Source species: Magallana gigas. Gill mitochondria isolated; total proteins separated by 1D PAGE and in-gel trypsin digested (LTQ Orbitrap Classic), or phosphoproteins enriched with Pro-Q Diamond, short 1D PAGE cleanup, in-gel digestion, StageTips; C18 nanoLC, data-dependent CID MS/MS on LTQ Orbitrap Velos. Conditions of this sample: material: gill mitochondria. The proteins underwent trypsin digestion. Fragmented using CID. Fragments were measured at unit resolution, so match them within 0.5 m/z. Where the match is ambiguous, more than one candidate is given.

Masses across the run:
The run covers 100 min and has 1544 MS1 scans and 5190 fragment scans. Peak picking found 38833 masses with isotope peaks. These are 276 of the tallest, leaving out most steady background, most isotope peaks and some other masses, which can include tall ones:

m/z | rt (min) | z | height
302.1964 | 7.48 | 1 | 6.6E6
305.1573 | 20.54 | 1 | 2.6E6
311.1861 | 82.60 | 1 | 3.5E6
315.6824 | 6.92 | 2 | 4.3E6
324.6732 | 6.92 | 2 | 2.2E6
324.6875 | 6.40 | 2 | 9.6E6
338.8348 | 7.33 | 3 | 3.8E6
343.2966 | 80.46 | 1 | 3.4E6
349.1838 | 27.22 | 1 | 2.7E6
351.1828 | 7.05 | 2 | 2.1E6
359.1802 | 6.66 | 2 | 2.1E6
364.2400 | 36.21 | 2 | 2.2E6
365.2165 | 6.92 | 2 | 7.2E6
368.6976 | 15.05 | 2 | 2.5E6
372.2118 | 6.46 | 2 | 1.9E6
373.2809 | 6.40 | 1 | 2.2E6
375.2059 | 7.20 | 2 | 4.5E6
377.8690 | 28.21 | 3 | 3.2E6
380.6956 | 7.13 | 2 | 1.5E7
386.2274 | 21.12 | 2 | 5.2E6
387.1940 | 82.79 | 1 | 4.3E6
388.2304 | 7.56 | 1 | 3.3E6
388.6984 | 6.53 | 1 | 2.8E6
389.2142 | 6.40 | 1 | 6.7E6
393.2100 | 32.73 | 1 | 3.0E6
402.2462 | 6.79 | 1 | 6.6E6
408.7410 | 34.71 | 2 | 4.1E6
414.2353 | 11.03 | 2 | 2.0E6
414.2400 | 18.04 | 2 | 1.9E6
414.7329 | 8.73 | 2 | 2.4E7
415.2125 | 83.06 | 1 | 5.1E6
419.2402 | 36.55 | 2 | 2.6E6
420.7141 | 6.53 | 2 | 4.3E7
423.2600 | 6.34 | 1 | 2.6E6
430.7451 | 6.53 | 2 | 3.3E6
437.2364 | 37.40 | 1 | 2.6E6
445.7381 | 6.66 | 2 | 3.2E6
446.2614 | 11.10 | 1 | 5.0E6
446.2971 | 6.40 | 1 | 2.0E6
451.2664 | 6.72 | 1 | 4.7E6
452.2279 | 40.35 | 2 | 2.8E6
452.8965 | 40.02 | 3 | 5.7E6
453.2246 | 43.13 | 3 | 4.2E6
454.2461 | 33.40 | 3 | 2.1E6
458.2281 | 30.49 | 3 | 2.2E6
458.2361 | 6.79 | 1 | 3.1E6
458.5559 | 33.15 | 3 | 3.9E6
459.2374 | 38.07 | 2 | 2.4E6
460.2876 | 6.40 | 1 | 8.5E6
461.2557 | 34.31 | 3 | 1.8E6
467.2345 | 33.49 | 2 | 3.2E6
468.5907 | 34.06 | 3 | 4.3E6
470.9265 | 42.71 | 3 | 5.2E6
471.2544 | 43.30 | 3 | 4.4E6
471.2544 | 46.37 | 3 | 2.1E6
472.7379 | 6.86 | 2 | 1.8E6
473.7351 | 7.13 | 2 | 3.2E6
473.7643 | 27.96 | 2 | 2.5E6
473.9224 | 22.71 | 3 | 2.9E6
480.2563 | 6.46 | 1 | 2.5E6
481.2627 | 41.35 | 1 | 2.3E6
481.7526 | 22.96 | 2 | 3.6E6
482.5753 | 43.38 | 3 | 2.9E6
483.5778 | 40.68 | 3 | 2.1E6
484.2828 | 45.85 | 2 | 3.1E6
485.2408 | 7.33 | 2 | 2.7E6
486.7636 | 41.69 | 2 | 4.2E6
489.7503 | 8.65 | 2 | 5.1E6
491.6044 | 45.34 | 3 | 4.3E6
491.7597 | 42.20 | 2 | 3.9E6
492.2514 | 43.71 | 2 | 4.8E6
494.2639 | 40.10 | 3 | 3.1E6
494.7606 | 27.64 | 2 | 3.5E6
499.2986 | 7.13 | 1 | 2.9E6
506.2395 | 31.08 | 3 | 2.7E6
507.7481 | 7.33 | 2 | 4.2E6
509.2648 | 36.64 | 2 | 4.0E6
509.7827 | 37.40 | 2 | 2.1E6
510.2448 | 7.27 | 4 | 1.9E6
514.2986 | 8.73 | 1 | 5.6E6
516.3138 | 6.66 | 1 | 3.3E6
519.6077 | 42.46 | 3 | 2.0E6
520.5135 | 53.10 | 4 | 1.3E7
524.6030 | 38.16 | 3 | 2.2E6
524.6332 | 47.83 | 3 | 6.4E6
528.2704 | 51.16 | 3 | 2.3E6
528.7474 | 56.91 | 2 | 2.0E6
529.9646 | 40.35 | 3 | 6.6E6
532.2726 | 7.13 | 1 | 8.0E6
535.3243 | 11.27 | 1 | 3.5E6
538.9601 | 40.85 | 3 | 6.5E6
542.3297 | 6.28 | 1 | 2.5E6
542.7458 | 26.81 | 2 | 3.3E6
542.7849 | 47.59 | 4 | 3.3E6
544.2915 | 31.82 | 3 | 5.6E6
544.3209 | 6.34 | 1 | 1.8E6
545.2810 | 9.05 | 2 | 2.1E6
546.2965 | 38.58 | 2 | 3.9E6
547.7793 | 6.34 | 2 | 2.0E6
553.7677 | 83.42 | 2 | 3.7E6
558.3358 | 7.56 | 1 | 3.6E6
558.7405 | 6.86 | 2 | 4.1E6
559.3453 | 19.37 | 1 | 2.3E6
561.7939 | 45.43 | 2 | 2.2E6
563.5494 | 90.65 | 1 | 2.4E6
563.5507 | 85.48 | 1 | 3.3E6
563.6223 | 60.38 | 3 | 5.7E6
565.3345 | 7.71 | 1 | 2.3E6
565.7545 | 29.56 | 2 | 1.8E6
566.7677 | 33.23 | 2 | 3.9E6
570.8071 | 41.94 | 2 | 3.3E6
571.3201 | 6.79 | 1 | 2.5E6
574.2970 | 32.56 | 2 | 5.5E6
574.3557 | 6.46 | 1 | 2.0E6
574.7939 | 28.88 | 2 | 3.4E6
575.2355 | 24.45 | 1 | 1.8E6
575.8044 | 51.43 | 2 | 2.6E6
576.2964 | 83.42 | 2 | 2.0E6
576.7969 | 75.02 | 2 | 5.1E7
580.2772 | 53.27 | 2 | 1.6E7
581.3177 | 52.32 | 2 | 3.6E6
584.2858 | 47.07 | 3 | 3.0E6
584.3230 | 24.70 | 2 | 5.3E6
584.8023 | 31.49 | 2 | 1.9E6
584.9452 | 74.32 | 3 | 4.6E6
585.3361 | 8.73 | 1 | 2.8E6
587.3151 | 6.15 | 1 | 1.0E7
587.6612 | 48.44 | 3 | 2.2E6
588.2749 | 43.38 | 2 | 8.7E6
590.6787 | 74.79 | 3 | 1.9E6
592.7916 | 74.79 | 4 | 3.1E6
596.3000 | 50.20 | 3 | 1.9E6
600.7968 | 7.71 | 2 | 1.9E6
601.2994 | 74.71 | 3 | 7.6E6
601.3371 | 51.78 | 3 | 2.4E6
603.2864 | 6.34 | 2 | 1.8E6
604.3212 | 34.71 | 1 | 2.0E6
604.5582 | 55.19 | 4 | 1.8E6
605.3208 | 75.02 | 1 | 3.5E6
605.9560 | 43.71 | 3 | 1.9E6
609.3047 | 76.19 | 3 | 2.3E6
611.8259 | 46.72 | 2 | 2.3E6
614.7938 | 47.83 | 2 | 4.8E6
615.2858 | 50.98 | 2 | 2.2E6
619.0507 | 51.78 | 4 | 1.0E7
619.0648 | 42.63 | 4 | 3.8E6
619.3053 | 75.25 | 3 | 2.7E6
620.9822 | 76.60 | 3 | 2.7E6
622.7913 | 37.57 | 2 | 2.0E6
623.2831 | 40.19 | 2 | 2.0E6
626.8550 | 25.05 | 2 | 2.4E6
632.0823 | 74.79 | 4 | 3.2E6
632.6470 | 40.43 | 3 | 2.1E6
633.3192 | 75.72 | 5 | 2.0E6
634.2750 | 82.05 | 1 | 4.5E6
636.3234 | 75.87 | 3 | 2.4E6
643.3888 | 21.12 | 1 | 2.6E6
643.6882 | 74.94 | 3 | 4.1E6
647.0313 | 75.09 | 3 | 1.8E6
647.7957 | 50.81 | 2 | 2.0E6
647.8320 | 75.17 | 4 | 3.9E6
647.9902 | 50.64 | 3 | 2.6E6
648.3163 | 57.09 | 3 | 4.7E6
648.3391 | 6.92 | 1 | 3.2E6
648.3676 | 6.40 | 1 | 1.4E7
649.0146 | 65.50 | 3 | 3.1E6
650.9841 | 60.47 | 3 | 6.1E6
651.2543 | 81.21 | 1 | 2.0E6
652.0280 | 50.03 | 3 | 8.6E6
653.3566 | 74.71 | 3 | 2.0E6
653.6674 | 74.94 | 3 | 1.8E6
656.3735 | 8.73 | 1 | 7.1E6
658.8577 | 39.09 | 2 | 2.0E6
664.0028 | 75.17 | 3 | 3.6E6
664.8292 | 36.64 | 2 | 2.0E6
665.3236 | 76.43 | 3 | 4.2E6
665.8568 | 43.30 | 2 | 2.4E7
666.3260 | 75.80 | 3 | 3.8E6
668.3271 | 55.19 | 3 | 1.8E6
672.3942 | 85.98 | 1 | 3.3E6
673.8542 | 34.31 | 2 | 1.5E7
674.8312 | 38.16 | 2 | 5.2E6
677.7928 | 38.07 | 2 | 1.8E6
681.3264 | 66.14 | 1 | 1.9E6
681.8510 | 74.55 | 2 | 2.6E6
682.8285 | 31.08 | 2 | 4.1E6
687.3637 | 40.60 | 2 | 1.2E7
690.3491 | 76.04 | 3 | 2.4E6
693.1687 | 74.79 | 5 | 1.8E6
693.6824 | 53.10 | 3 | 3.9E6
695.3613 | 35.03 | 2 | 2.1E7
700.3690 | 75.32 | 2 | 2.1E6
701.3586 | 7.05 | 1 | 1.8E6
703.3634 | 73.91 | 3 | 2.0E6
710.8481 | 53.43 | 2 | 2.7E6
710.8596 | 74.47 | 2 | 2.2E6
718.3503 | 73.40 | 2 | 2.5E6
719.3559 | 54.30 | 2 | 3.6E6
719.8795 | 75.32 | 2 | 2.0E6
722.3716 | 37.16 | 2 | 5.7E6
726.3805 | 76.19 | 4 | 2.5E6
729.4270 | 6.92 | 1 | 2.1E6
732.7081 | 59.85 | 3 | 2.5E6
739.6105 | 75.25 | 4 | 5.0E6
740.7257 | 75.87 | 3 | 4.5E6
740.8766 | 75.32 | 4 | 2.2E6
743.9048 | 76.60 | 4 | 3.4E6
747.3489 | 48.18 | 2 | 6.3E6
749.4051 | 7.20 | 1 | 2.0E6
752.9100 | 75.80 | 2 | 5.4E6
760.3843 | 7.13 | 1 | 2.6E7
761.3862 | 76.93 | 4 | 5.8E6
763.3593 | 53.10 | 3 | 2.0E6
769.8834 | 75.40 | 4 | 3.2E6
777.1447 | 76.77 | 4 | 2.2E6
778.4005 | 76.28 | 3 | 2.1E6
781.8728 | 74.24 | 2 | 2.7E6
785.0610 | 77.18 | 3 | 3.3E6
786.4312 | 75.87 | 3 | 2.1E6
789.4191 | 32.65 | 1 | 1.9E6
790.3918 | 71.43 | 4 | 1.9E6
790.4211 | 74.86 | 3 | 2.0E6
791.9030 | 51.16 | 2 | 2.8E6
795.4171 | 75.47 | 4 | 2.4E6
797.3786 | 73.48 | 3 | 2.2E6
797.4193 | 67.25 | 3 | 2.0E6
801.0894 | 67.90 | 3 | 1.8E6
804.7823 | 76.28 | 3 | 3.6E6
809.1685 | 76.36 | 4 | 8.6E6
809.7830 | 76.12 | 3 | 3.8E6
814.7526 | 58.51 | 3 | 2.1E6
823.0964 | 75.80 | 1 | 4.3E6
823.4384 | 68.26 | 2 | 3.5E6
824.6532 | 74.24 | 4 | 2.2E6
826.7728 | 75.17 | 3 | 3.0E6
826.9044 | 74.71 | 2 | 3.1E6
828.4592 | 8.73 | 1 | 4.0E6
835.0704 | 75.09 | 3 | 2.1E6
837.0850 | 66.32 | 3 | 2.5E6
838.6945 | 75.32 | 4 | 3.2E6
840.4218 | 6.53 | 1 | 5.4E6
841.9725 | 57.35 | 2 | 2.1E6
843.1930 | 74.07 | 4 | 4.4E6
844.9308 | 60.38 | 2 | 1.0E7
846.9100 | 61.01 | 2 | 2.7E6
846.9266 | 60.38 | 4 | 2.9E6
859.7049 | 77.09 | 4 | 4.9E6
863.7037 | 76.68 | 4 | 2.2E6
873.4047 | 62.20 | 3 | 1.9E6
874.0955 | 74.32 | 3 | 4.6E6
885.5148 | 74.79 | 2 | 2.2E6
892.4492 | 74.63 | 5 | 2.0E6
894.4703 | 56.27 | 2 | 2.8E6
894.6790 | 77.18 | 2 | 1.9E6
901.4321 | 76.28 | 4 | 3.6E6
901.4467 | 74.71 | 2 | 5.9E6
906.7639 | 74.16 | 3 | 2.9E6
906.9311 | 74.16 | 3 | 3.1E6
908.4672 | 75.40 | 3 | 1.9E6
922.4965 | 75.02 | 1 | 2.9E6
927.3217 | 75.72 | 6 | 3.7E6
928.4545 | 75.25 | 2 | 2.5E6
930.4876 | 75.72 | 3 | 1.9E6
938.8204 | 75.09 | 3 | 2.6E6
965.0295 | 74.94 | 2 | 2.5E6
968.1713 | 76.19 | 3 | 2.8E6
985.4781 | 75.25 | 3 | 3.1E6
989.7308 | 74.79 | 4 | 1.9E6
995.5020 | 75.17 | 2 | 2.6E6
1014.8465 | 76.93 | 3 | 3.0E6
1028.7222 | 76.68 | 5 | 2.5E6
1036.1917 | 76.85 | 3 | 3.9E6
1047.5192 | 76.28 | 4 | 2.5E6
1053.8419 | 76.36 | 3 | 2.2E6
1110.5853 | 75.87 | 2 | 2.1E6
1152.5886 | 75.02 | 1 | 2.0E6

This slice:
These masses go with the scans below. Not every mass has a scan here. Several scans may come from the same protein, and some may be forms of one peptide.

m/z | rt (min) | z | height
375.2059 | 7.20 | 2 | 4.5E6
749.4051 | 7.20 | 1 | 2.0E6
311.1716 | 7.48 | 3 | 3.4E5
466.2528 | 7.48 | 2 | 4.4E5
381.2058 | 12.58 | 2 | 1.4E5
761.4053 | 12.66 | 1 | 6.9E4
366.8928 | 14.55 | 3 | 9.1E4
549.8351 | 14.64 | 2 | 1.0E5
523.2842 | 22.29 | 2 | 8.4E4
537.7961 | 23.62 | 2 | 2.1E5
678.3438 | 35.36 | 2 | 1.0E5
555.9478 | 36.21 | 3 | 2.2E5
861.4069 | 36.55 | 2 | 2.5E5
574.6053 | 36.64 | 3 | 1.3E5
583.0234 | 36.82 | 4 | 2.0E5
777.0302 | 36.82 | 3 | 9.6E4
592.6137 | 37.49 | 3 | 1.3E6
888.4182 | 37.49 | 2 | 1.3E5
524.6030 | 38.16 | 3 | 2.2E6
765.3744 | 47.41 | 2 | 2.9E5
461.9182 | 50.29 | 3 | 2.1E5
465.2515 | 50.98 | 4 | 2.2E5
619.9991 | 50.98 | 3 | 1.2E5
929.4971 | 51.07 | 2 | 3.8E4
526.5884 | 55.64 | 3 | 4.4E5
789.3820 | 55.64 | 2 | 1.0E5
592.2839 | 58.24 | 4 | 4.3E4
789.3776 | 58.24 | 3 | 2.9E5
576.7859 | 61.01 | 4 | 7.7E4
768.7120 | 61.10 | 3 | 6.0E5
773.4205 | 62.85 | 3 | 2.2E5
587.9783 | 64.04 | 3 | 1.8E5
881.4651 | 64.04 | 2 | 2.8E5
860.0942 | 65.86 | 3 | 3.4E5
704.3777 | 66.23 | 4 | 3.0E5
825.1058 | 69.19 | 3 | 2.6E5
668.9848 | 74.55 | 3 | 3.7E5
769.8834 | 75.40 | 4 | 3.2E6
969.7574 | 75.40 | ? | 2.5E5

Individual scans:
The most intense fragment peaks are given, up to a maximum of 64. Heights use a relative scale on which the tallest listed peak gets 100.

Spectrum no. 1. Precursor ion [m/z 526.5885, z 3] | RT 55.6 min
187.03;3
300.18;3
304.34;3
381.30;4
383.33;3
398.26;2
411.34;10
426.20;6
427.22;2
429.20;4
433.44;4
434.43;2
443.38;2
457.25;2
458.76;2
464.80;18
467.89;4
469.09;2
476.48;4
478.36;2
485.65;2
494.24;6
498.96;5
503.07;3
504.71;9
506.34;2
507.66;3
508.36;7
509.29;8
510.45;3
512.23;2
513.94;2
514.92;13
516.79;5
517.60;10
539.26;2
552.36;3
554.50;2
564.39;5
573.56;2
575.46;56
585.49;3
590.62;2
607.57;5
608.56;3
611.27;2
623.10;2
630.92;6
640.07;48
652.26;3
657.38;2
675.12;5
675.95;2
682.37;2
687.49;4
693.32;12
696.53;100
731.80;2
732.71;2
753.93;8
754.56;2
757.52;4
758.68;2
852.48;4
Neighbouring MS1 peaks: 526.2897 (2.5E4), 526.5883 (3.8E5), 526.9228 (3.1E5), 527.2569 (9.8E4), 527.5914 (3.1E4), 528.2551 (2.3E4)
Ranked matches: {"ADLESQLKEMEER": 0.99}
From: Myosin heavy chain, striated muscle (CGI_10025109, K1QRU8, Magallana gigas)
Annotated peaks: b2 (187.03), b3 (300.18), y2 (304.34), y6(2+) or b4-H2O (411.34), b4 (429.20), b8(2+) (443.38), y11(3+) (464.80), y7(2+) (467.89), y9(2+) (575.46), y10(2+) (640.07), y5 (693.32), y11(2+) (696.53), y12(2+) (753.93), b7 (757.52), b7 13C (758.68)

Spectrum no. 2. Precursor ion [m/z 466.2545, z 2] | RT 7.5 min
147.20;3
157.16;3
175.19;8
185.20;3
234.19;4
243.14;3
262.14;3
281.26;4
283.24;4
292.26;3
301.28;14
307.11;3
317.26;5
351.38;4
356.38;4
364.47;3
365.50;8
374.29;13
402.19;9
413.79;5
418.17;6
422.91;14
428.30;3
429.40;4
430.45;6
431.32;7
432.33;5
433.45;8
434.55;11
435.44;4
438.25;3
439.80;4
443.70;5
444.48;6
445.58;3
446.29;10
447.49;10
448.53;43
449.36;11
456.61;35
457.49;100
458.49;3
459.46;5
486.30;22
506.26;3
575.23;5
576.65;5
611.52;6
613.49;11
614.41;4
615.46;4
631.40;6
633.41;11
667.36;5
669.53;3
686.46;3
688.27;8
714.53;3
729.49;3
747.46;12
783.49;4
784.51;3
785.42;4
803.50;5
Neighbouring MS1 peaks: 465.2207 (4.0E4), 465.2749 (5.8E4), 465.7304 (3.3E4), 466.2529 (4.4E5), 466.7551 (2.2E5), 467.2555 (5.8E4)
Ranked matches: {"SPNFGKPGK": 0.99}
From: Myosin heavy chain, striated muscle (CGI_10025109, K1QRU8, Magallana gigas)
Annotated peaks: y1 (147.20), a2 (157.16), b2 (185.20), b3-H2O (281.26), y3-H2O (283.24), y3 (301.28), y7(2+) (374.29), y8(2+) (422.91), b4-H2O (428.30), y4 (429.40), b4 (446.29), precursor-H2O(2+) (457.49), y5 (486.30), b6-H2O (613.49), b6 (631.40), y6 (633.41), y7-H2O (729.49), y7 (747.46), b8 (785.42)

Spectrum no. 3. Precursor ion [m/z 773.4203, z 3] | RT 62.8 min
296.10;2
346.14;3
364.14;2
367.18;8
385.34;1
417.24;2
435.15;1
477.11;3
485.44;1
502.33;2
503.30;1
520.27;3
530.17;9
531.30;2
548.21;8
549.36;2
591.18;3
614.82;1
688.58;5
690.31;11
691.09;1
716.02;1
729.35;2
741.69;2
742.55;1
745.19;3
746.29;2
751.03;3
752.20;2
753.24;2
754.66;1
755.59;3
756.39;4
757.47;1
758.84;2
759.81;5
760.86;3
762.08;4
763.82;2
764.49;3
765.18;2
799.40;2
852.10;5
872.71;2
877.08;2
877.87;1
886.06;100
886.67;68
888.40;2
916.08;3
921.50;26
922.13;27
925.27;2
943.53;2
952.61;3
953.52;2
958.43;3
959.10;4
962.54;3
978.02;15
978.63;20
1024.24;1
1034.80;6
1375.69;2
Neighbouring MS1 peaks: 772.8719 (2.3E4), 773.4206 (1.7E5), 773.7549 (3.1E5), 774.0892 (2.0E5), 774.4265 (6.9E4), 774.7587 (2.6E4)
Ranked matches: {"YSILAPNAIPQGFADGKVVTEK": 0.90}
From: Myosin heavy chain, striated muscle (CGI_10025109, K1QRU8, Magallana gigas)
Annotated peaks: b5-H2O (530.17), b5-H2O 13C (531.30), y13(2+) (688.58), y20(3+) (690.31), y14(2+) (745.19), y17-H2O(2+) (877.08), y17(2+) (886.06), y18(2+) (921.50), y19(2+) (978.02), y20(2+) (1034.80), y13 (1375.69)

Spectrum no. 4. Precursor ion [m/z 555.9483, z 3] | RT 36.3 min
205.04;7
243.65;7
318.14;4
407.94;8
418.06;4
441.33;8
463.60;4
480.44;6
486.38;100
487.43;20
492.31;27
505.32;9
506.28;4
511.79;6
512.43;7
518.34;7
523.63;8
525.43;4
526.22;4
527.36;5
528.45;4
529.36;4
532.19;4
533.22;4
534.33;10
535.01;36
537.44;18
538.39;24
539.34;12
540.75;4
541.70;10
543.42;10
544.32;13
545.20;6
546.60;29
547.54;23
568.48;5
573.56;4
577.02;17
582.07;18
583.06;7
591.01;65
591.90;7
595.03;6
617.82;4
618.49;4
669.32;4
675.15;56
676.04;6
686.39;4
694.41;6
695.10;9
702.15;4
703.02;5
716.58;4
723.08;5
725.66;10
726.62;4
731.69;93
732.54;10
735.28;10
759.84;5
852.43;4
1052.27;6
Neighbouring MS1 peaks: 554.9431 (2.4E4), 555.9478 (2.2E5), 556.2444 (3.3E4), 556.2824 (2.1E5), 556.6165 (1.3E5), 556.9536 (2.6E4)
Ranked matches: {"GM[+15.9949]INQYEKEAPTLR": 0.99}
From: Ankyrin-2 (CGI_10019530, K1Q086, Magallana gigas)
Annotated peaks: b2 (205.04), b3 (318.14), y7(2+) (407.94), y4 (486.38), y4 13C (487.43), b9-H2O(2+) or b9-NH3(2+) (546.60), b10(2+) (591.01), y10(2+) (617.82), y6-NH3 (669.32), y11(2+) (675.15), y6 (686.39), y12(2+) (731.69), b7 (852.43)

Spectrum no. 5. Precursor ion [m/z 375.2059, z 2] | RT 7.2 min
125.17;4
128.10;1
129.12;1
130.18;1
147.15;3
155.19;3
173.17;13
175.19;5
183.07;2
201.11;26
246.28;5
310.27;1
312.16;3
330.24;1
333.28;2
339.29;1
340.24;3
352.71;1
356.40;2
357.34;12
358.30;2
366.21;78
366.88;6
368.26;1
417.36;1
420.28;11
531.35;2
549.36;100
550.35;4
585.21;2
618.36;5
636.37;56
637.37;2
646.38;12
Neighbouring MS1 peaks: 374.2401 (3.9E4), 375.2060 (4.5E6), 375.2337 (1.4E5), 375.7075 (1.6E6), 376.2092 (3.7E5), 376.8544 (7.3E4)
Ranked matches: {"LSESSVK": 0.99}
From: Cytochrome c oxidase subunit 2 (COX2, A0A0G2R561, Magallana gigas)
Annotated peaks: y1 (147.15), a2 (173.17), b2 (201.11), y2 (246.28), b3-H2O (312.16), y3 (333.28), precursor-H2O(2+) (366.21), y4 (420.28), y5-H2O (531.35), y5 (549.36), y5 13C (550.35), y6-H2O (618.36), y6 (636.37), y6 13C (637.37)

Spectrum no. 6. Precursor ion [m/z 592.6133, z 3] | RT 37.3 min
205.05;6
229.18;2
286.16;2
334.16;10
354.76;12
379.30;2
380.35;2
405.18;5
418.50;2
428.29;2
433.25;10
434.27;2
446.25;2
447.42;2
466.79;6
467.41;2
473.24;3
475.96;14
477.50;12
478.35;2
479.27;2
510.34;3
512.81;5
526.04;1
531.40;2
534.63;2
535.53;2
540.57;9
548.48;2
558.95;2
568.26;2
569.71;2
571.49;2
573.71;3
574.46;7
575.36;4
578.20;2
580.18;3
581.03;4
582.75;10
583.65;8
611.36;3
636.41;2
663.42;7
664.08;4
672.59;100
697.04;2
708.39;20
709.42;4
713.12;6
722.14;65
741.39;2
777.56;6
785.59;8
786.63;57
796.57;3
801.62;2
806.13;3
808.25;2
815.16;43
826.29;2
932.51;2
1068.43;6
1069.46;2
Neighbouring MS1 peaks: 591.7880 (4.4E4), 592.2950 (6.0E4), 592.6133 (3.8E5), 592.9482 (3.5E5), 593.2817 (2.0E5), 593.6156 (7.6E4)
Ranked matches: {"FGEVYTEGGKPTGYDR": 0.99}
From: Dolichyl-diphosphooligosaccharide--protein glycosyltransferase subunit STT3A (A0A8W8NHW1, Magallana gigas)
Annotated peaks: b2 (205.05), b3 (334.16), y6(2+) or y10-H2O(3+) (354.76), a4 (405.18), b4 (433.25), b4 13C (434.27), y8(2+) (447.42), y9-H2O(2+) (466.79), y9(2+) (475.96), y4 (510.34), y10(2+) (540.57), a5 (568.26), y5 (611.36), y12(2+) (672.59), y6 (708.39), y6 13C (709.42), y13(2+) (722.14), y14(2+) (786.63), y15(2+) (815.16), b7 (826.29), b10 (1068.43), b10 13C (1069.46)

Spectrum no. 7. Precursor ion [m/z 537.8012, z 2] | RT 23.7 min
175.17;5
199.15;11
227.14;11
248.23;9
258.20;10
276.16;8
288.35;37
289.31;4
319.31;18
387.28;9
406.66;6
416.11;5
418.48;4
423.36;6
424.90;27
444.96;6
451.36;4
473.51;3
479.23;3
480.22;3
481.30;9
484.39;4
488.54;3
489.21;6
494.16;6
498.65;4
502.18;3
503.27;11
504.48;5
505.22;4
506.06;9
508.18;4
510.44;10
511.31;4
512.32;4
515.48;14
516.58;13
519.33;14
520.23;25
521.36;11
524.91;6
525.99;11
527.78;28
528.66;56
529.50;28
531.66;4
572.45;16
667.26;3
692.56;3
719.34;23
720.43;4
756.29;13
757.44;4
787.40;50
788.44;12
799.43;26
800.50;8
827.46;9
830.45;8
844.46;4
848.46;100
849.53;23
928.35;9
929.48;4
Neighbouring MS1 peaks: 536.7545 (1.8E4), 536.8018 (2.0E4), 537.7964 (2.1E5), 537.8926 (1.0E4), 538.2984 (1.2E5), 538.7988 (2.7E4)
Ranked matches: {"IIEM[+15.9949]GPVATK": 0.90}
From: Ankyrin-2 (CGI_10019530, K1Q086, Magallana gigas)
Annotated peaks: a2 (199.15), b2 (227.14), y2 (248.23), y5(2+) (258.20), y3 (319.31), y4 (418.48), y8(2+) (424.90), y9(2+) (481.30), b4 (503.27), y5 (515.48), precursor-H2O(2+) (528.66), y6 (572.45), y7 (719.34), y7 13C (720.43), b7 (756.29), b7 13C (757.44), b8 (827.46), y8-H2O (830.45), y8 (848.46), y8 13C (849.53), b9 (928.35), b9 13C (929.48)

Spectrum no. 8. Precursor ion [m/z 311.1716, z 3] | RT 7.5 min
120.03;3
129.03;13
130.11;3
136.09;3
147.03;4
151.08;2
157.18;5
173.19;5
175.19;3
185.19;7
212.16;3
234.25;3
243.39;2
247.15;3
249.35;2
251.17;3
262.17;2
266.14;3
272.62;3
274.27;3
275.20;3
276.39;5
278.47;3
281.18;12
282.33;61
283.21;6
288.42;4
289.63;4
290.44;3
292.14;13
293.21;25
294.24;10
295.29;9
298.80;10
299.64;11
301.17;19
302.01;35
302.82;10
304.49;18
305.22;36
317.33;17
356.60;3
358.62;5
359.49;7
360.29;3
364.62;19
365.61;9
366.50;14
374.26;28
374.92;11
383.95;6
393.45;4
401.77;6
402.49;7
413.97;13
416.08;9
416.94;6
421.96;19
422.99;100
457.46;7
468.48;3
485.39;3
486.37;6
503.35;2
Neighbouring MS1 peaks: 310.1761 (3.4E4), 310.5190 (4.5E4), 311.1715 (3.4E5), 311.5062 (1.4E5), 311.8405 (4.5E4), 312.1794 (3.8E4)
Same neutral mass as scan 2, in a different charge state and at about the same time. The peaks in common include scan 2's b2, y1, y3, y5, y7(2+) and y8(2+).
Ranked matches: {"SPNFGKPGK": 0.99}
From: Myosin heavy chain, striated muscle (CGI_10025109, K1QRU8, Magallana gigas)
Annotated peaks: imm(F) (120.03), y1-H2O (129.03), y1 (147.03), b2 (185.19), b3-H2O (281.18), y8(3+) (282.33), y3 (301.17), precursor-H2O(3+) (305.22), y6(2+) (317.33), b7(2+) (364.62), y7(2+) (374.26), y8(2+) (422.99), y5 (486.37), b5 (503.35)

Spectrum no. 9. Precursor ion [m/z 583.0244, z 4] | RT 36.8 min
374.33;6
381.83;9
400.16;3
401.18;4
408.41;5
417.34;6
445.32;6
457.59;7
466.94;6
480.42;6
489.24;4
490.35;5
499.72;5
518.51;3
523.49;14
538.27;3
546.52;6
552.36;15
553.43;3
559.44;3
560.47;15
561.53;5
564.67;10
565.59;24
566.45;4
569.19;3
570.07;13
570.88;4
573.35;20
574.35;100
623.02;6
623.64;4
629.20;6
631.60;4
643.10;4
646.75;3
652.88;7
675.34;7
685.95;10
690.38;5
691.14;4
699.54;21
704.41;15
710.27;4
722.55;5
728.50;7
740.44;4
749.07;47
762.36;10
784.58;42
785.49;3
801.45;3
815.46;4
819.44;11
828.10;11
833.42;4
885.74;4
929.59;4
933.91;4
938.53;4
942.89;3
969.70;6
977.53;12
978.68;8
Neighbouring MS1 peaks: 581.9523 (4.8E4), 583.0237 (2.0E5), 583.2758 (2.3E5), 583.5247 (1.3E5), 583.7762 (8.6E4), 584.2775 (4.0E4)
Ranked matches: {"SNNGDKWEEHSIVASDDAVQK": 0.99}
From: Ankyrin-2 (CGI_10019530, K1Q086, Magallana gigas)
Annotated peaks: y3 (374.33), y7(2+) (381.83), y4 (445.32), y10(2+) or b14(3+) (523.49), b15(3+) (552.36), y5 (560.47), y5 13C (561.53), y6 (675.34), b19(3+) (685.95), b12(2+) (699.54), b13(2+) (749.07), y7 (762.36), b14(2+) (784.58), b15(2+) (828.10), y8 (833.42)

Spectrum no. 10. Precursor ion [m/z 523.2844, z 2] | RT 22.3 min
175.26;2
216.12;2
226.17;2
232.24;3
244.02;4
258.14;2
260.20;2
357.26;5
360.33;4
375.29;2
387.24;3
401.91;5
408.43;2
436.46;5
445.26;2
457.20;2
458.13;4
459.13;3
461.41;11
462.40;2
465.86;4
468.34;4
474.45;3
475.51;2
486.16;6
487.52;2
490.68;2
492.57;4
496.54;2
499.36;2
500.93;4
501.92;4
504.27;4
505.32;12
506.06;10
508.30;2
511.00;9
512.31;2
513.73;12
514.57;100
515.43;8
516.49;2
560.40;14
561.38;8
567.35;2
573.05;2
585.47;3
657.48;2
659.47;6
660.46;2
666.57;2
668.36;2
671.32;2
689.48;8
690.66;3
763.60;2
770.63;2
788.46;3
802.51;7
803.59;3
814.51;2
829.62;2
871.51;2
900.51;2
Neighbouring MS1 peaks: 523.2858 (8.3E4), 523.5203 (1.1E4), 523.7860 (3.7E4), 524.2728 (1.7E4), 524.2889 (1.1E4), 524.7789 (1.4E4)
Ranked matches: {"VGTEVVTQGR": 0.99}
From: Myosin heavy chain, striated muscle (CGI_10025109, K1QRU8, Magallana gigas)
Annotated peaks: y2 (232.24), y3 (360.33), b4 (387.24), y4 (461.41), y4 13C (462.40), b5-H2O (468.34), precursor-H2O(2+) (514.57), y5 (560.40), b6 (585.47), y6 (659.47), y6 13C (660.46), b7-H2O (668.36), y7 (788.46)

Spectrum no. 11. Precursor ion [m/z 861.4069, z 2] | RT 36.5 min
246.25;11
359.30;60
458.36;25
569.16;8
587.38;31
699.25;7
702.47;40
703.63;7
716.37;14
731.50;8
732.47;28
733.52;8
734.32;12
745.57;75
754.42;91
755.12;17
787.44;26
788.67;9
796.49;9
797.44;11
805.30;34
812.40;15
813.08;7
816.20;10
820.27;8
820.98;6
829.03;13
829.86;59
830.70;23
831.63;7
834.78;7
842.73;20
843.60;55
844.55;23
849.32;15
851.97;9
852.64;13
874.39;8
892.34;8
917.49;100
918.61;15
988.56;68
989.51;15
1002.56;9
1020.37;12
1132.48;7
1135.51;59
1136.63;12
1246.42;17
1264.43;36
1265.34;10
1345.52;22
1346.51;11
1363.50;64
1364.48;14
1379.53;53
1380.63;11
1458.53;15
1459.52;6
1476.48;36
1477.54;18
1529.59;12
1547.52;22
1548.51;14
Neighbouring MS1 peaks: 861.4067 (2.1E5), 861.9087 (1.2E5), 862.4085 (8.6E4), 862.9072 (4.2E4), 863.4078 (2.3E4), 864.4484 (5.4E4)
Ranked matches: {"TLQDEM[+15.9949]ASQDEVIAR": 0.99}
From: Myosin heavy chain, striated muscle (CGI_10025109, K1QRU8, Magallana gigas)
Annotated peaks: y2 (246.25), y3 (359.30), y4 or b4 (458.36), b5-H2O (569.16), y5 or b5 (587.38), y6 (702.47), y6 13C (703.63), b6-H2O (716.37), b6 (734.32), y13-H2O(2+) (745.57), y13(2+) (754.42), b7-H2O (787.44), b7 (805.30), y7-H2O (812.40), precursor-H2O(2+) (852.64), b8-H2O (874.39), b8 (892.34), y8 (917.49), y8 13C (918.61), y9 (988.56), y9 13C (989.51), b9-H2O (1002.56), b9 (1020.37), y10 or b10 (1135.51), b11-H2O (1246.42), y11 or b11 (1264.43), b12-H2O (1345.52), b12-H2O 13C (1346.51), b12 (1363.50), b12 13C (1364.48), y12 (1379.53), y12 13C (1380.63), b13-H2O (1458.53), b13 (1476.48), b13 13C (1477.54), b14-H2O (1529.59), b14 (1547.52), b14 13C (1548.51)

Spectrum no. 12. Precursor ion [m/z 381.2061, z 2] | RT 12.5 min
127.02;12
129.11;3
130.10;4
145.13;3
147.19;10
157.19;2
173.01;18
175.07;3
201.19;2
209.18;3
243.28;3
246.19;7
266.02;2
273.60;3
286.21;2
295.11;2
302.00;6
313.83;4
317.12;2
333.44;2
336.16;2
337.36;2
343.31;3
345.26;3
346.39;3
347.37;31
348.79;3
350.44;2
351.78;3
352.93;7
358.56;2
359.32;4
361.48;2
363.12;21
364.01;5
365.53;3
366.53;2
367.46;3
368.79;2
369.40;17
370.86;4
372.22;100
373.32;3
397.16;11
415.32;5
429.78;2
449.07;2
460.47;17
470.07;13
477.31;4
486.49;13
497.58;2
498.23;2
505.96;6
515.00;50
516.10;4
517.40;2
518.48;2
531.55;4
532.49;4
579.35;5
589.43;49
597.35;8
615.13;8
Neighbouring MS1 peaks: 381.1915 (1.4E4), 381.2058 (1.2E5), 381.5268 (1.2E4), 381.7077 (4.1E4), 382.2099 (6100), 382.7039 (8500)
Ranked matches: {"GDEITVK": 0.99}
From: Myosin heavy chain, striated muscle (CGI_10025109, K1QRU8, Magallana gigas)
Annotated peaks: a2 (145.13), y1 (147.19), b2 (173.01), y2 (246.19), y3 (347.37), precursor-H2O(2+) (372.22), b4-H2O (397.16), b4 (415.32), y4 (460.47), y5 (589.43), b6-H2O (597.35)

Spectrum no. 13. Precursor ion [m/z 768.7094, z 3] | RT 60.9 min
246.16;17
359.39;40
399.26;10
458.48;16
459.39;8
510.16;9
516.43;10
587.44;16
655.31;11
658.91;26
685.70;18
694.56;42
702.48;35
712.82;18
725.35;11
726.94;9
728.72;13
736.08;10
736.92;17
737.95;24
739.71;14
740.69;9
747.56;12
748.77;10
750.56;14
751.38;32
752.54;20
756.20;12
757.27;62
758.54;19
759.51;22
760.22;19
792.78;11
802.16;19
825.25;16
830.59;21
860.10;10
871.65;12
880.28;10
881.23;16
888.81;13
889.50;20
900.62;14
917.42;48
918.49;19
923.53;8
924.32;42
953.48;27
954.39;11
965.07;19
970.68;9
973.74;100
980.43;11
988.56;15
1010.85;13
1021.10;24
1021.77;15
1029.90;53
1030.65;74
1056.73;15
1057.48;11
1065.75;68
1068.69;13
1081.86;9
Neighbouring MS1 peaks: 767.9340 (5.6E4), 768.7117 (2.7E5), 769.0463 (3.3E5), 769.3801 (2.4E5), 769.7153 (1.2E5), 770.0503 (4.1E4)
Compared with scan 11, this peptide measures about 582.31 Da heavier. Recurring here: scan 11's y2, y3, y6 and y9.
Ranked matches: {"DNQIKTLQDEMASQDEVIAR": 0.99}
From: Myosin heavy chain, striated muscle (CGI_10025109, K1QRU8, Magallana gigas)
Annotated peaks: y2 (246.16), y3 (359.39), y4 (458.48), y5 (587.44), b11(2+) (658.91), b12(2+) (694.56), y6 (702.48), b14(2+) (802.16), y7 (830.59), y8 or y16(2+) (917.42), b8-H2O (923.53), b16(2+) (924.32), b17(2+) (973.74), y9 (988.56), b18(2+) (1029.90), b9 or b19-H2O(2+) (1056.73), b19(2+) (1065.75)

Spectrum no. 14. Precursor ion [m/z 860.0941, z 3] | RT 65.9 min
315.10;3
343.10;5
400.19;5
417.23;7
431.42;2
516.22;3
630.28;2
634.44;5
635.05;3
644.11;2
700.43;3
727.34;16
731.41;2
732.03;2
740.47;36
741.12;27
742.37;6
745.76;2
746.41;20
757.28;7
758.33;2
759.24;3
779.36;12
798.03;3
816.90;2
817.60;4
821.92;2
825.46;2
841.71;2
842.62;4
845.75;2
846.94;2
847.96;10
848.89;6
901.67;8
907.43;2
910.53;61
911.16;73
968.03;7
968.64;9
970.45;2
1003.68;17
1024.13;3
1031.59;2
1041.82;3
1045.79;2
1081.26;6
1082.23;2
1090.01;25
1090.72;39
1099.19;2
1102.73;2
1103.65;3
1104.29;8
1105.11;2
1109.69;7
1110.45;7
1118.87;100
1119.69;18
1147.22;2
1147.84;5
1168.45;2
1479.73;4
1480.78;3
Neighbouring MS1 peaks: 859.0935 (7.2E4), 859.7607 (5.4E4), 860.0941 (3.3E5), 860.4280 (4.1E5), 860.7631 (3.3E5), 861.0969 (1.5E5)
Ranked matches: {"[+42.0106]-SNVGPFDPQDPDFQYLAVDRKK": 0.90}
From: Myosin heavy chain, striated muscle (CGI_10025109, K1QRU8, Magallana gigas)
Annotated peaks: a3 (315.10), b3 (343.10), b4 (400.19), y10(2+) (634.44), b6 (644.11), y18(3+) (727.34), y12(2+) (740.47), b7-NH3 (742.37), y19(3+) (746.41), b7 (759.24), y20(3+) (779.36), y13(2+) (798.03), y15(2+) (910.53), y17(2+) (1041.82), y18(2+) (1090.01), y9-NH3 (1103.65), y19-H2O(2+) (1109.69), y19(2+) (1118.87), y12 (1479.73), y12 13C (1480.78)

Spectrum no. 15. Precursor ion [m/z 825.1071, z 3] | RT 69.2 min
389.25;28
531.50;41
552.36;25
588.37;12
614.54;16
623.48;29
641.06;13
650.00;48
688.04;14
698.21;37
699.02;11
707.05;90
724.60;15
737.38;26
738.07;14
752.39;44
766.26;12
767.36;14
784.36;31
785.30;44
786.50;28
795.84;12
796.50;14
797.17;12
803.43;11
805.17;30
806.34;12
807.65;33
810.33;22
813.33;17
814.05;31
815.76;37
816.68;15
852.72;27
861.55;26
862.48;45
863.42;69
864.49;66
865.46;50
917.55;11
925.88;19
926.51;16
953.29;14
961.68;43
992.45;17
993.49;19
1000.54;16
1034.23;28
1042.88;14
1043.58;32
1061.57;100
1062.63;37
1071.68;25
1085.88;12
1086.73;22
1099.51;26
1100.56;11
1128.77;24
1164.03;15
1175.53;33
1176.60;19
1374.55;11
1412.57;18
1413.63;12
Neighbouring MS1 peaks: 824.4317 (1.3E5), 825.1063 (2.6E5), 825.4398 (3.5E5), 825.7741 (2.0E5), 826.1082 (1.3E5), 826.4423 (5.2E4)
Ranked matches: {"KATTLEDQIVQANPVLEAYGNAK": 0.99}
From: Myosin heavy chain, striated muscle (CGI_10025109, K1QRU8, Magallana gigas)
Annotated peaks: y4 (389.25), y10(2+) (531.50), y5 (552.36), y11(2+) (588.37), b11(2+) (614.54), y6 (623.48), b12-H2O(2+) (641.06), b12(2+) (650.00), y13(2+) (688.04), b13(2+) (707.05), y14(2+) (737.38), y7 (752.39), b15(2+) (805.17), b16-H2O(2+) (852.72), b16(2+) (861.55), y8 (865.46), b17(2+) (925.88), b18(2+) (961.68), b9 (1000.54), b19-H2O(2+) (1034.23), y10 (1061.57), y10 13C (1062.63), b20(2+) (1071.68), b10 (1099.51), b10 13C (1100.56), b21(2+) or y21-H2O(2+) (1128.77), b22(2+) or y22-H2O(2+) (1164.03), y11 (1175.53), y11 13C (1176.60)

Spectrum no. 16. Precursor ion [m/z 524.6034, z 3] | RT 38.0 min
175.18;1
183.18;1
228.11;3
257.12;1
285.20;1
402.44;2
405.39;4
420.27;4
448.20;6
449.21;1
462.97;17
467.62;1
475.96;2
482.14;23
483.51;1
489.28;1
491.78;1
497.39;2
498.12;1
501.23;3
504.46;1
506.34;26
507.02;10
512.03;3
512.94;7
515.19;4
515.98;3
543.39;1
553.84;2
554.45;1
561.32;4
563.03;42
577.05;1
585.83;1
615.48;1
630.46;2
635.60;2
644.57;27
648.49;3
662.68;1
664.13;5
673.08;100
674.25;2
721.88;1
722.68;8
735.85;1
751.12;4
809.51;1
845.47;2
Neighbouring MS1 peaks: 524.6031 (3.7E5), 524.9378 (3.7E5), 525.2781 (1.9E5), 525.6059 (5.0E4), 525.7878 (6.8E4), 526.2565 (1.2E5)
Ranked matches: none found

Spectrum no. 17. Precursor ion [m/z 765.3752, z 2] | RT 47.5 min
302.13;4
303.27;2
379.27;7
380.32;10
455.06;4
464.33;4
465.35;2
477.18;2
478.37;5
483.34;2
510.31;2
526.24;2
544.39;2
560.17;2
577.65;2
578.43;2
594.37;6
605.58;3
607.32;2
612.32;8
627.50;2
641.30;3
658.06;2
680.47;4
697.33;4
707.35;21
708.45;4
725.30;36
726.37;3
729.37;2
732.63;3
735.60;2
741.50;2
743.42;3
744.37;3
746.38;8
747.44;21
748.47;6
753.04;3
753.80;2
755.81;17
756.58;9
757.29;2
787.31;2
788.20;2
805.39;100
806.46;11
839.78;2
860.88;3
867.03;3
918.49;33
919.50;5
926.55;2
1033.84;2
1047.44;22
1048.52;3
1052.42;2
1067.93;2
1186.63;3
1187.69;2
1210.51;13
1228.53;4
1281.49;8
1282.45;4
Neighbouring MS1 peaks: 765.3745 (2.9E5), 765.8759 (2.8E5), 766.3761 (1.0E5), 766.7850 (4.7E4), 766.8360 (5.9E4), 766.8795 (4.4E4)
Ranked matches: {"FTAYEIPTETETK": 0.99}
From: VWFA domain-containing protein (A0A8W8N857, Magallana gigas)
Annotated peaks: b3-H2O (302.13), y4 (478.37), b4 (483.34), b5-H2O (594.37), y5 (607.32), b5 (612.32), b6-H2O (707.35), b6 (725.30), b6 13C (726.37), y7-H2O (787.31), y7 (805.39), y7 13C (806.46), y8 (918.49), y8 13C (919.50), y9 (1047.44), y9 13C (1048.52), b9 (1052.42), y10 (1210.51), y11 (1281.49)

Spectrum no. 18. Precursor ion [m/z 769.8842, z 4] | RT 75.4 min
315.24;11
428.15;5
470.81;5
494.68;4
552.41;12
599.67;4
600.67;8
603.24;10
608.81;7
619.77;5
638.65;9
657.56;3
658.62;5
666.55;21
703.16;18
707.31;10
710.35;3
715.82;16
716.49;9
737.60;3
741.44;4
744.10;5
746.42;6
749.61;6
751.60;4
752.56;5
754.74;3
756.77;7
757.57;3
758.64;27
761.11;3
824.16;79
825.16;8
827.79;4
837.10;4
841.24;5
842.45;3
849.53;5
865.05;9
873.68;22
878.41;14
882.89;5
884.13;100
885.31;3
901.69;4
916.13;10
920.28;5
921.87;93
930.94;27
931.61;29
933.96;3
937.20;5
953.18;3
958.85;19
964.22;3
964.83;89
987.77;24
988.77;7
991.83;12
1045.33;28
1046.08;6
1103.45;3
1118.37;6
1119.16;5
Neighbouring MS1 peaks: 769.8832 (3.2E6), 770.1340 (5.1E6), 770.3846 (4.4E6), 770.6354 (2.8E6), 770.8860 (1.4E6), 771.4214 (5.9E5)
Ranked matches: {"NAEIGNKNFDLDVLEEAYTTEHWLVR": 0.99}
From: Dolichyl-diphosphooligosaccharide--protein glycosyltransferase subunit STT3A (A0A8W8NHW1, Magallana gigas)
Annotated peaks: b3 (315.24), b4 (428.15), b10(2+) (552.41), y10(2+) (638.65), b12(2+) (666.55), y11(2+) (703.16), b13-NH3(2+) or b13-H2O(2+) (707.31), b13(2+) (715.82), y13(2+) (824.16), b15(2+) (837.10), y14(2+) (873.68), y22(3+) (884.13), y23(3+) or y15-H2O(2+) (921.87), y15(2+) (930.94), b17(2+) (937.20), y24(3+) (964.83), y16(2+) (987.77), y17(2+) (1045.33), b10 (1103.45)

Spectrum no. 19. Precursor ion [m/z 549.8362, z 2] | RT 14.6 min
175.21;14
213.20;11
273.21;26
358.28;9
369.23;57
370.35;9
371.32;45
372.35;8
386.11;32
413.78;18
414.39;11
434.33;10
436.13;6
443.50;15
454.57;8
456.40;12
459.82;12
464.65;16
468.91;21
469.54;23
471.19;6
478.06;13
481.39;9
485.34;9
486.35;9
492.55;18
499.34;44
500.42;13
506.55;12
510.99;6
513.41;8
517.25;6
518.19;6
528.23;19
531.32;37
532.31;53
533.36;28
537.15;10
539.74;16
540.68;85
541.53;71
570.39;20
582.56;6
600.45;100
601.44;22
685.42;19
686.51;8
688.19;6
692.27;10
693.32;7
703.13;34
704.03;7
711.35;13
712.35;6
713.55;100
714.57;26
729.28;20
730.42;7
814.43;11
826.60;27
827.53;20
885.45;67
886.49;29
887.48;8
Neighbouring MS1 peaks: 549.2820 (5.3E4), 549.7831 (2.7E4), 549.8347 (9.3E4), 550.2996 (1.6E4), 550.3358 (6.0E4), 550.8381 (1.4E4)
Ranked matches: {"SGQIITKPVR": 0.99}
From: VWFA domain-containing protein (A0A8W8N857, Magallana gigas)
Annotated peaks: y1 (175.21), b3 (273.21), a4 (358.28), b4-NH3 (369.23), b4-NH3 13C (370.35), y3 (371.32), y3 13C (372.35), y8(2+) (478.06), y4-H2O or b5-H2O (481.39), b5 or y4 (499.34), y9(2+) (506.55), precursor-H2O(2+) (540.68), y5 (600.45), y5 13C (601.44), y6 (713.55), y6 13C (714.57), y7 (826.60)

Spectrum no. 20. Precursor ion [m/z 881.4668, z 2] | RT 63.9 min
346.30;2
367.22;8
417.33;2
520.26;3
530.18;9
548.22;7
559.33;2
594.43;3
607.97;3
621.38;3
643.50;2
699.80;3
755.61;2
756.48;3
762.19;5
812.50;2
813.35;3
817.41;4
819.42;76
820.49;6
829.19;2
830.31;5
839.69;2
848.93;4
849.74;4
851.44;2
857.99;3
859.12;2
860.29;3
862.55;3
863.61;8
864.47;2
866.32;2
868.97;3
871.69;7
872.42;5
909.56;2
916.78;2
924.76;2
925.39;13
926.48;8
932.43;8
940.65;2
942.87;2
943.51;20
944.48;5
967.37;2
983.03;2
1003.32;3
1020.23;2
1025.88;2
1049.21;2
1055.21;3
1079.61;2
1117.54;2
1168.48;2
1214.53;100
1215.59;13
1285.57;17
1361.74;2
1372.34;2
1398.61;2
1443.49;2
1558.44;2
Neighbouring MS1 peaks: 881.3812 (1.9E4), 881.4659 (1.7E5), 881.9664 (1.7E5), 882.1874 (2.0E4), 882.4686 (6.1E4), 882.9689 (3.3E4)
Against scan 3, the neutral mass is about 556.32 Da lighter. Moved by the same mass, divided by the ion's charge: scan 3's y13 to 819.42 (y8 here), y17(2+) to 607.97 (y12(2+) here), y18(2+) to 643.50 (y13(2+) here), y19(2+) to 699.80 (y14(2+) here), y20(2+) to 756.48 (y15(2+) here).
Ranked matches: {"YSILAPNAIPQGFADGK": 0.99}
From: Myosin heavy chain, striated muscle (CGI_10025109, K1QRU8, Magallana gigas)
Annotated peaks: b5-H2O (530.18), b5 (548.22), y11(2+) (559.33), y12(2+) (607.97), y13(2+) (643.50), y14(2+) (699.80), y15(2+) (756.48), b8-H2O (812.50), b8-NH3 (813.35), y8 (819.42), y8 13C (820.49), b8 (830.31), precursor-H2O(2+) (872.42), b9-H2O (925.39), y9 (932.43), b9 (943.51), b9 13C (944.48), y11 (1117.54), b11 (1168.48), y12 (1214.53), y12 13C (1215.59), y13 (1285.57)

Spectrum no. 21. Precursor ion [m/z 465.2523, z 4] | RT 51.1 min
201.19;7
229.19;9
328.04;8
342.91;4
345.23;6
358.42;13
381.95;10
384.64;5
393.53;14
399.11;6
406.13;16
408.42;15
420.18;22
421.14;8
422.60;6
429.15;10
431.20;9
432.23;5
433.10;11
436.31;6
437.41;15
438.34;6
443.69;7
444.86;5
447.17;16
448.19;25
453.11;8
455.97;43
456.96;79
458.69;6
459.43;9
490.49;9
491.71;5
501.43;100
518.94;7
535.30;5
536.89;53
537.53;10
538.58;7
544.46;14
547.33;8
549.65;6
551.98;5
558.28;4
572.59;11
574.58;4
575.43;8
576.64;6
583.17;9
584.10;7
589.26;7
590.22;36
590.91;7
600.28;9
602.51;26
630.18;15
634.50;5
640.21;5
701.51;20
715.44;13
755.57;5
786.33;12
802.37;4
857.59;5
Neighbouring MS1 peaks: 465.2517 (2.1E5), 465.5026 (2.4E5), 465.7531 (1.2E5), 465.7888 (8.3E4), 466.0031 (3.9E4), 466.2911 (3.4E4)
Ranked matches: {"LLDEEDAAADLEGIKKK": 0.90}
From: Myosin heavy chain, striated muscle (CGI_10025109, K1QRU8, Magallana gigas)
Annotated peaks: y10(3+) or b6(2+) (358.42), y7(2+) (408.42), b8-H2O(2+) or y12(3+) (420.18), b8(2+) (429.15), b9-H2O(2+) (455.97), y8-H2O(2+) (456.96), y9(2+) (501.43), y10(2+) (536.89), y11(2+) (572.59), b5 (600.28), y12(2+) (630.18), b6 (715.44), b7 (786.33), b8 (857.59)

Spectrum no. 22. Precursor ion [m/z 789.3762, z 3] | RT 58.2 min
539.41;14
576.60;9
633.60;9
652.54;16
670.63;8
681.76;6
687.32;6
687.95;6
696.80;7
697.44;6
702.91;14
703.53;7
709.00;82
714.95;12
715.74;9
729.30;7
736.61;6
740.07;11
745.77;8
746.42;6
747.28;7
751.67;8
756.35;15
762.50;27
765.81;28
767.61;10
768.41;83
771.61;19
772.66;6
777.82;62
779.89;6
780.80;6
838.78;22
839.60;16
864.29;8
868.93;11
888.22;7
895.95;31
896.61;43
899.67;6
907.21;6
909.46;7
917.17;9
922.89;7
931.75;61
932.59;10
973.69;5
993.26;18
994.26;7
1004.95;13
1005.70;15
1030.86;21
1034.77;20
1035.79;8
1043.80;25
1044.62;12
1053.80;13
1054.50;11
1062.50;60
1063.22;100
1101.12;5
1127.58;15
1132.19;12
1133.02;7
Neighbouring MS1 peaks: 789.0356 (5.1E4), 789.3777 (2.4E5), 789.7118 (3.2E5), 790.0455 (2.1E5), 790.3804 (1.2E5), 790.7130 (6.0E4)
Ranked matches: {"IEDM[+15.9949]ANM[+15.9949]TYLNEASVLHNLR": 0.99}
From: Myosin heavy chain, striated muscle (CGI_10025109, K1QRU8, Magallana gigas)
Annotated peaks: y4 (539.41), y11(2+) (633.60), y5 (652.54), y18(3+) (709.00), y12(2+) (714.95), y6 (751.67), y13(2+) (765.81), y15(2+) (895.95), y16(2+) (931.75), y17(2+) (1004.95), y18(2+) (1062.50)

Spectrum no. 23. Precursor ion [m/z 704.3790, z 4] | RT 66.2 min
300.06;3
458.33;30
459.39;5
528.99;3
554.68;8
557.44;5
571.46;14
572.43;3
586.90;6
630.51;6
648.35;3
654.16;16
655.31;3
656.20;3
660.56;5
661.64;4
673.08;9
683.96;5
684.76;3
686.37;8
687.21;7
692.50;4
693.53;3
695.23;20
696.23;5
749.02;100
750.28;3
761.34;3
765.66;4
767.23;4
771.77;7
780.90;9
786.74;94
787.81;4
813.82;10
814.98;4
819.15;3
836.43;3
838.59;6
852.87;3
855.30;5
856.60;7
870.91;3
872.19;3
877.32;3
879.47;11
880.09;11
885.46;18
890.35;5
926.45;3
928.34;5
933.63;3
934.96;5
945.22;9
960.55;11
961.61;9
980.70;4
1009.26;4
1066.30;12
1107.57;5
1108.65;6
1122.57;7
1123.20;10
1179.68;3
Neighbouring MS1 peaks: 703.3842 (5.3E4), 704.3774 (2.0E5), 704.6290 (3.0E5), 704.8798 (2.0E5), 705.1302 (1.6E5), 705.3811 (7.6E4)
Ranked matches: {"SRDVEVLEGRPQYVEMAGNLIPITK": 0.99}
From: Ankyrin-2 (CGI_10019530, K1Q086, Magallana gigas)
Annotated peaks: y4 or b4 (458.33), y5 (571.46), y5 13C (572.43), b17(3+) (654.16), y18(3+) or b18(3+) (673.08), b12(2+) (683.96), b6 (686.37), b20(3+) (749.02), b13(2+) (765.66), y21(3+) or b21(3+) (786.74), b15(2+) (879.47), y9 (926.45), b16(2+) (945.22), b17(2+) (980.70), b19(2+) (1066.30), b20(2+) (1122.57)

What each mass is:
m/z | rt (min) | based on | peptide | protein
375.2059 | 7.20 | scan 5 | LSESSVK | COX2
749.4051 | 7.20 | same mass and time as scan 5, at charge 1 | LSESSVK | COX2
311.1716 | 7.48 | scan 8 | SPNFGKPGK | Myosin heavy chain, striated muscle (K1QRU8)
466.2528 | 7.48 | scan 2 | SPNFGKPGK | Myosin heavy chain, striated muscle (K1QRU8)
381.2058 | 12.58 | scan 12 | GDEITVK | Myosin heavy chain, striated muscle (K1QRU8)
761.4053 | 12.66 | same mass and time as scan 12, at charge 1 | GDEITVK | Myosin heavy chain, striated muscle (K1QRU8)
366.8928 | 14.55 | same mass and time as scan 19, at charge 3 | SGQIITKPVR | VWFA domain-containing protein (A0A8W8N857)
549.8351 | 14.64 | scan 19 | SGQIITKPVR | VWFA domain-containing protein (A0A8W8N857)
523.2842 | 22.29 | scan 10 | VGTEVVTQGR | Myosin heavy chain, striated muscle (K1QRU8)
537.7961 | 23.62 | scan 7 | IIEM[+15.9949]GPVATK | Ankyrin-2 (K1Q086)
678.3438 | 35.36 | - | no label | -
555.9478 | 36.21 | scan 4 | GM[+15.9949]INQYEKEAPTLR | Ankyrin-2 (K1Q086)
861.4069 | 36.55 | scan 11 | TLQDEM[+15.9949]ASQDEVIAR | Myosin heavy chain, striated muscle (K1QRU8)
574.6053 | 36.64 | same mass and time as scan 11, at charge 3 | TLQDEM[+15.9949]ASQDEVIAR | Myosin heavy chain, striated muscle (K1QRU8)
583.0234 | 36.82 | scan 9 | SNNGDKWEEHSIVASDDAVQK | Ankyrin-2 (K1Q086)
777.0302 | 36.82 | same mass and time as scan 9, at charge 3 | SNNGDKWEEHSIVASDDAVQK | Ankyrin-2 (K1Q086)
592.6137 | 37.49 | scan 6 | FGEVYTEGGKPTGYDR | Dolichyl-diphosphooligosaccharide--protein glycosyltransferase subunit STT3A (A0A8W8NHW1)
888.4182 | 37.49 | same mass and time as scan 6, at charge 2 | FGEVYTEGGKPTGYDR | Dolichyl-diphosphooligosaccharide--protein glycosyltransferase subunit STT3A (A0A8W8NHW1)
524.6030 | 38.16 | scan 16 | no label | -
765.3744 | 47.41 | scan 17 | FTAYEIPTETETK | VWFA domain-containing protein (A0A8W8N857)
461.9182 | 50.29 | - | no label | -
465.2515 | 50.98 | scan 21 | LLDEEDAAADLEGIKKK | Myosin heavy chain, striated muscle (K1QRU8)
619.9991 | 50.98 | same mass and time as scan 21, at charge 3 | LLDEEDAAADLEGIKKK | Myosin heavy chain, striated muscle (K1QRU8)
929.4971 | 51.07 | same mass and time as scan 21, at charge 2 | LLDEEDAAADLEGIKKK | Myosin heavy chain, striated muscle (K1QRU8)
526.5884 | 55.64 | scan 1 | ADLESQLKEMEER | Myosin heavy chain, striated muscle (K1QRU8)
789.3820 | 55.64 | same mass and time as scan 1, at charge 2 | ADLESQLKEMEER | Myosin heavy chain, striated muscle (K1QRU8)
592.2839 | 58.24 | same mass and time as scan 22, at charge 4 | IEDM[+15.9949]ANM[+15.9949]TYLNEASVLHNLR | Myosin heavy chain, striated muscle (K1QRU8)
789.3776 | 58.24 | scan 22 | IEDM[+15.9949]ANM[+15.9949]TYLNEASVLHNLR | Myosin heavy chain, striated muscle (K1QRU8)
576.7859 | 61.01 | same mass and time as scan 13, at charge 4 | DNQIKTLQDEMASQDEVIAR | Myosin heavy chain, striated muscle (K1QRU8)
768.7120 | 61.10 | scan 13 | DNQIKTLQDEMASQDEVIAR | Myosin heavy chain, striated muscle (K1QRU8)
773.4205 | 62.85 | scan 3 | YSILAPNAIPQGFADGKVVTEK | Myosin heavy chain, striated muscle (K1QRU8)
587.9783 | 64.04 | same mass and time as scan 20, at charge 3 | YSILAPNAIPQGFADGK | Myosin heavy chain, striated muscle (K1QRU8)
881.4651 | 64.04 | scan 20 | YSILAPNAIPQGFADGK | Myosin heavy chain, striated muscle (K1QRU8)
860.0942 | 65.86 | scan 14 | [+42.0106]-SNVGPFDPQDPDFQYLAVDRKK | Myosin heavy chain, striated muscle (K1QRU8)
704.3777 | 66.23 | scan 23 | SRDVEVLEGRPQYVEMAGNLIPITK | Ankyrin-2 (K1Q086)
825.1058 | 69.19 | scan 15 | KATTLEDQIVQANPVLEAYGNAK | Myosin heavy chain, striated muscle (K1QRU8)
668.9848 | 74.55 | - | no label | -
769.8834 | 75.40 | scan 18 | NAEIGNKNFDLDVLEEAYTTEHWLVR | Dolichyl-diphosphooligosaccharide--protein glycosyltransferase subunit STT3A (A0A8W8NHW1)
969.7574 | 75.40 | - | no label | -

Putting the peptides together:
- Scans 1, 2, 3, 8, 10, 11, 12, 13, 14, 15, 20, 21 and 22: 12 peptides of Myosin heavy chain, striated muscle (CGI_10025109, K1QRU8, Magallana gigas). These scans cover residues 2-23, 57-63, 89-108, 257-279, 482-491, 636-644, 798-819, 988-1017 and 1047-1066 of its 1206 residues.
- Scans 4, 7, 9 and 23: 4 peptides of Ankyrin-2 (CGI_10019530, K1Q086, Magallana gigas). These scans cover residues 1285-1294, 1321-1341, 1468-1481 and 1592-1616 of its 2733 residues.
- Scans 6 and 18: 2 peptides of Dolichyl-diphosphooligosaccharide--protein glycosyltransferase subunit STT3A (A0A8W8NHW1, Magallana gigas). These scans cover residues 655-670 and 673-698 of its 710 residues.
- Scans 17 and 19: 2 peptides of VWFA domain-containing protein (A0A8W8N857, Magallana gigas). These scans cover residues 22-34 and 222-231 of its 1253 residues.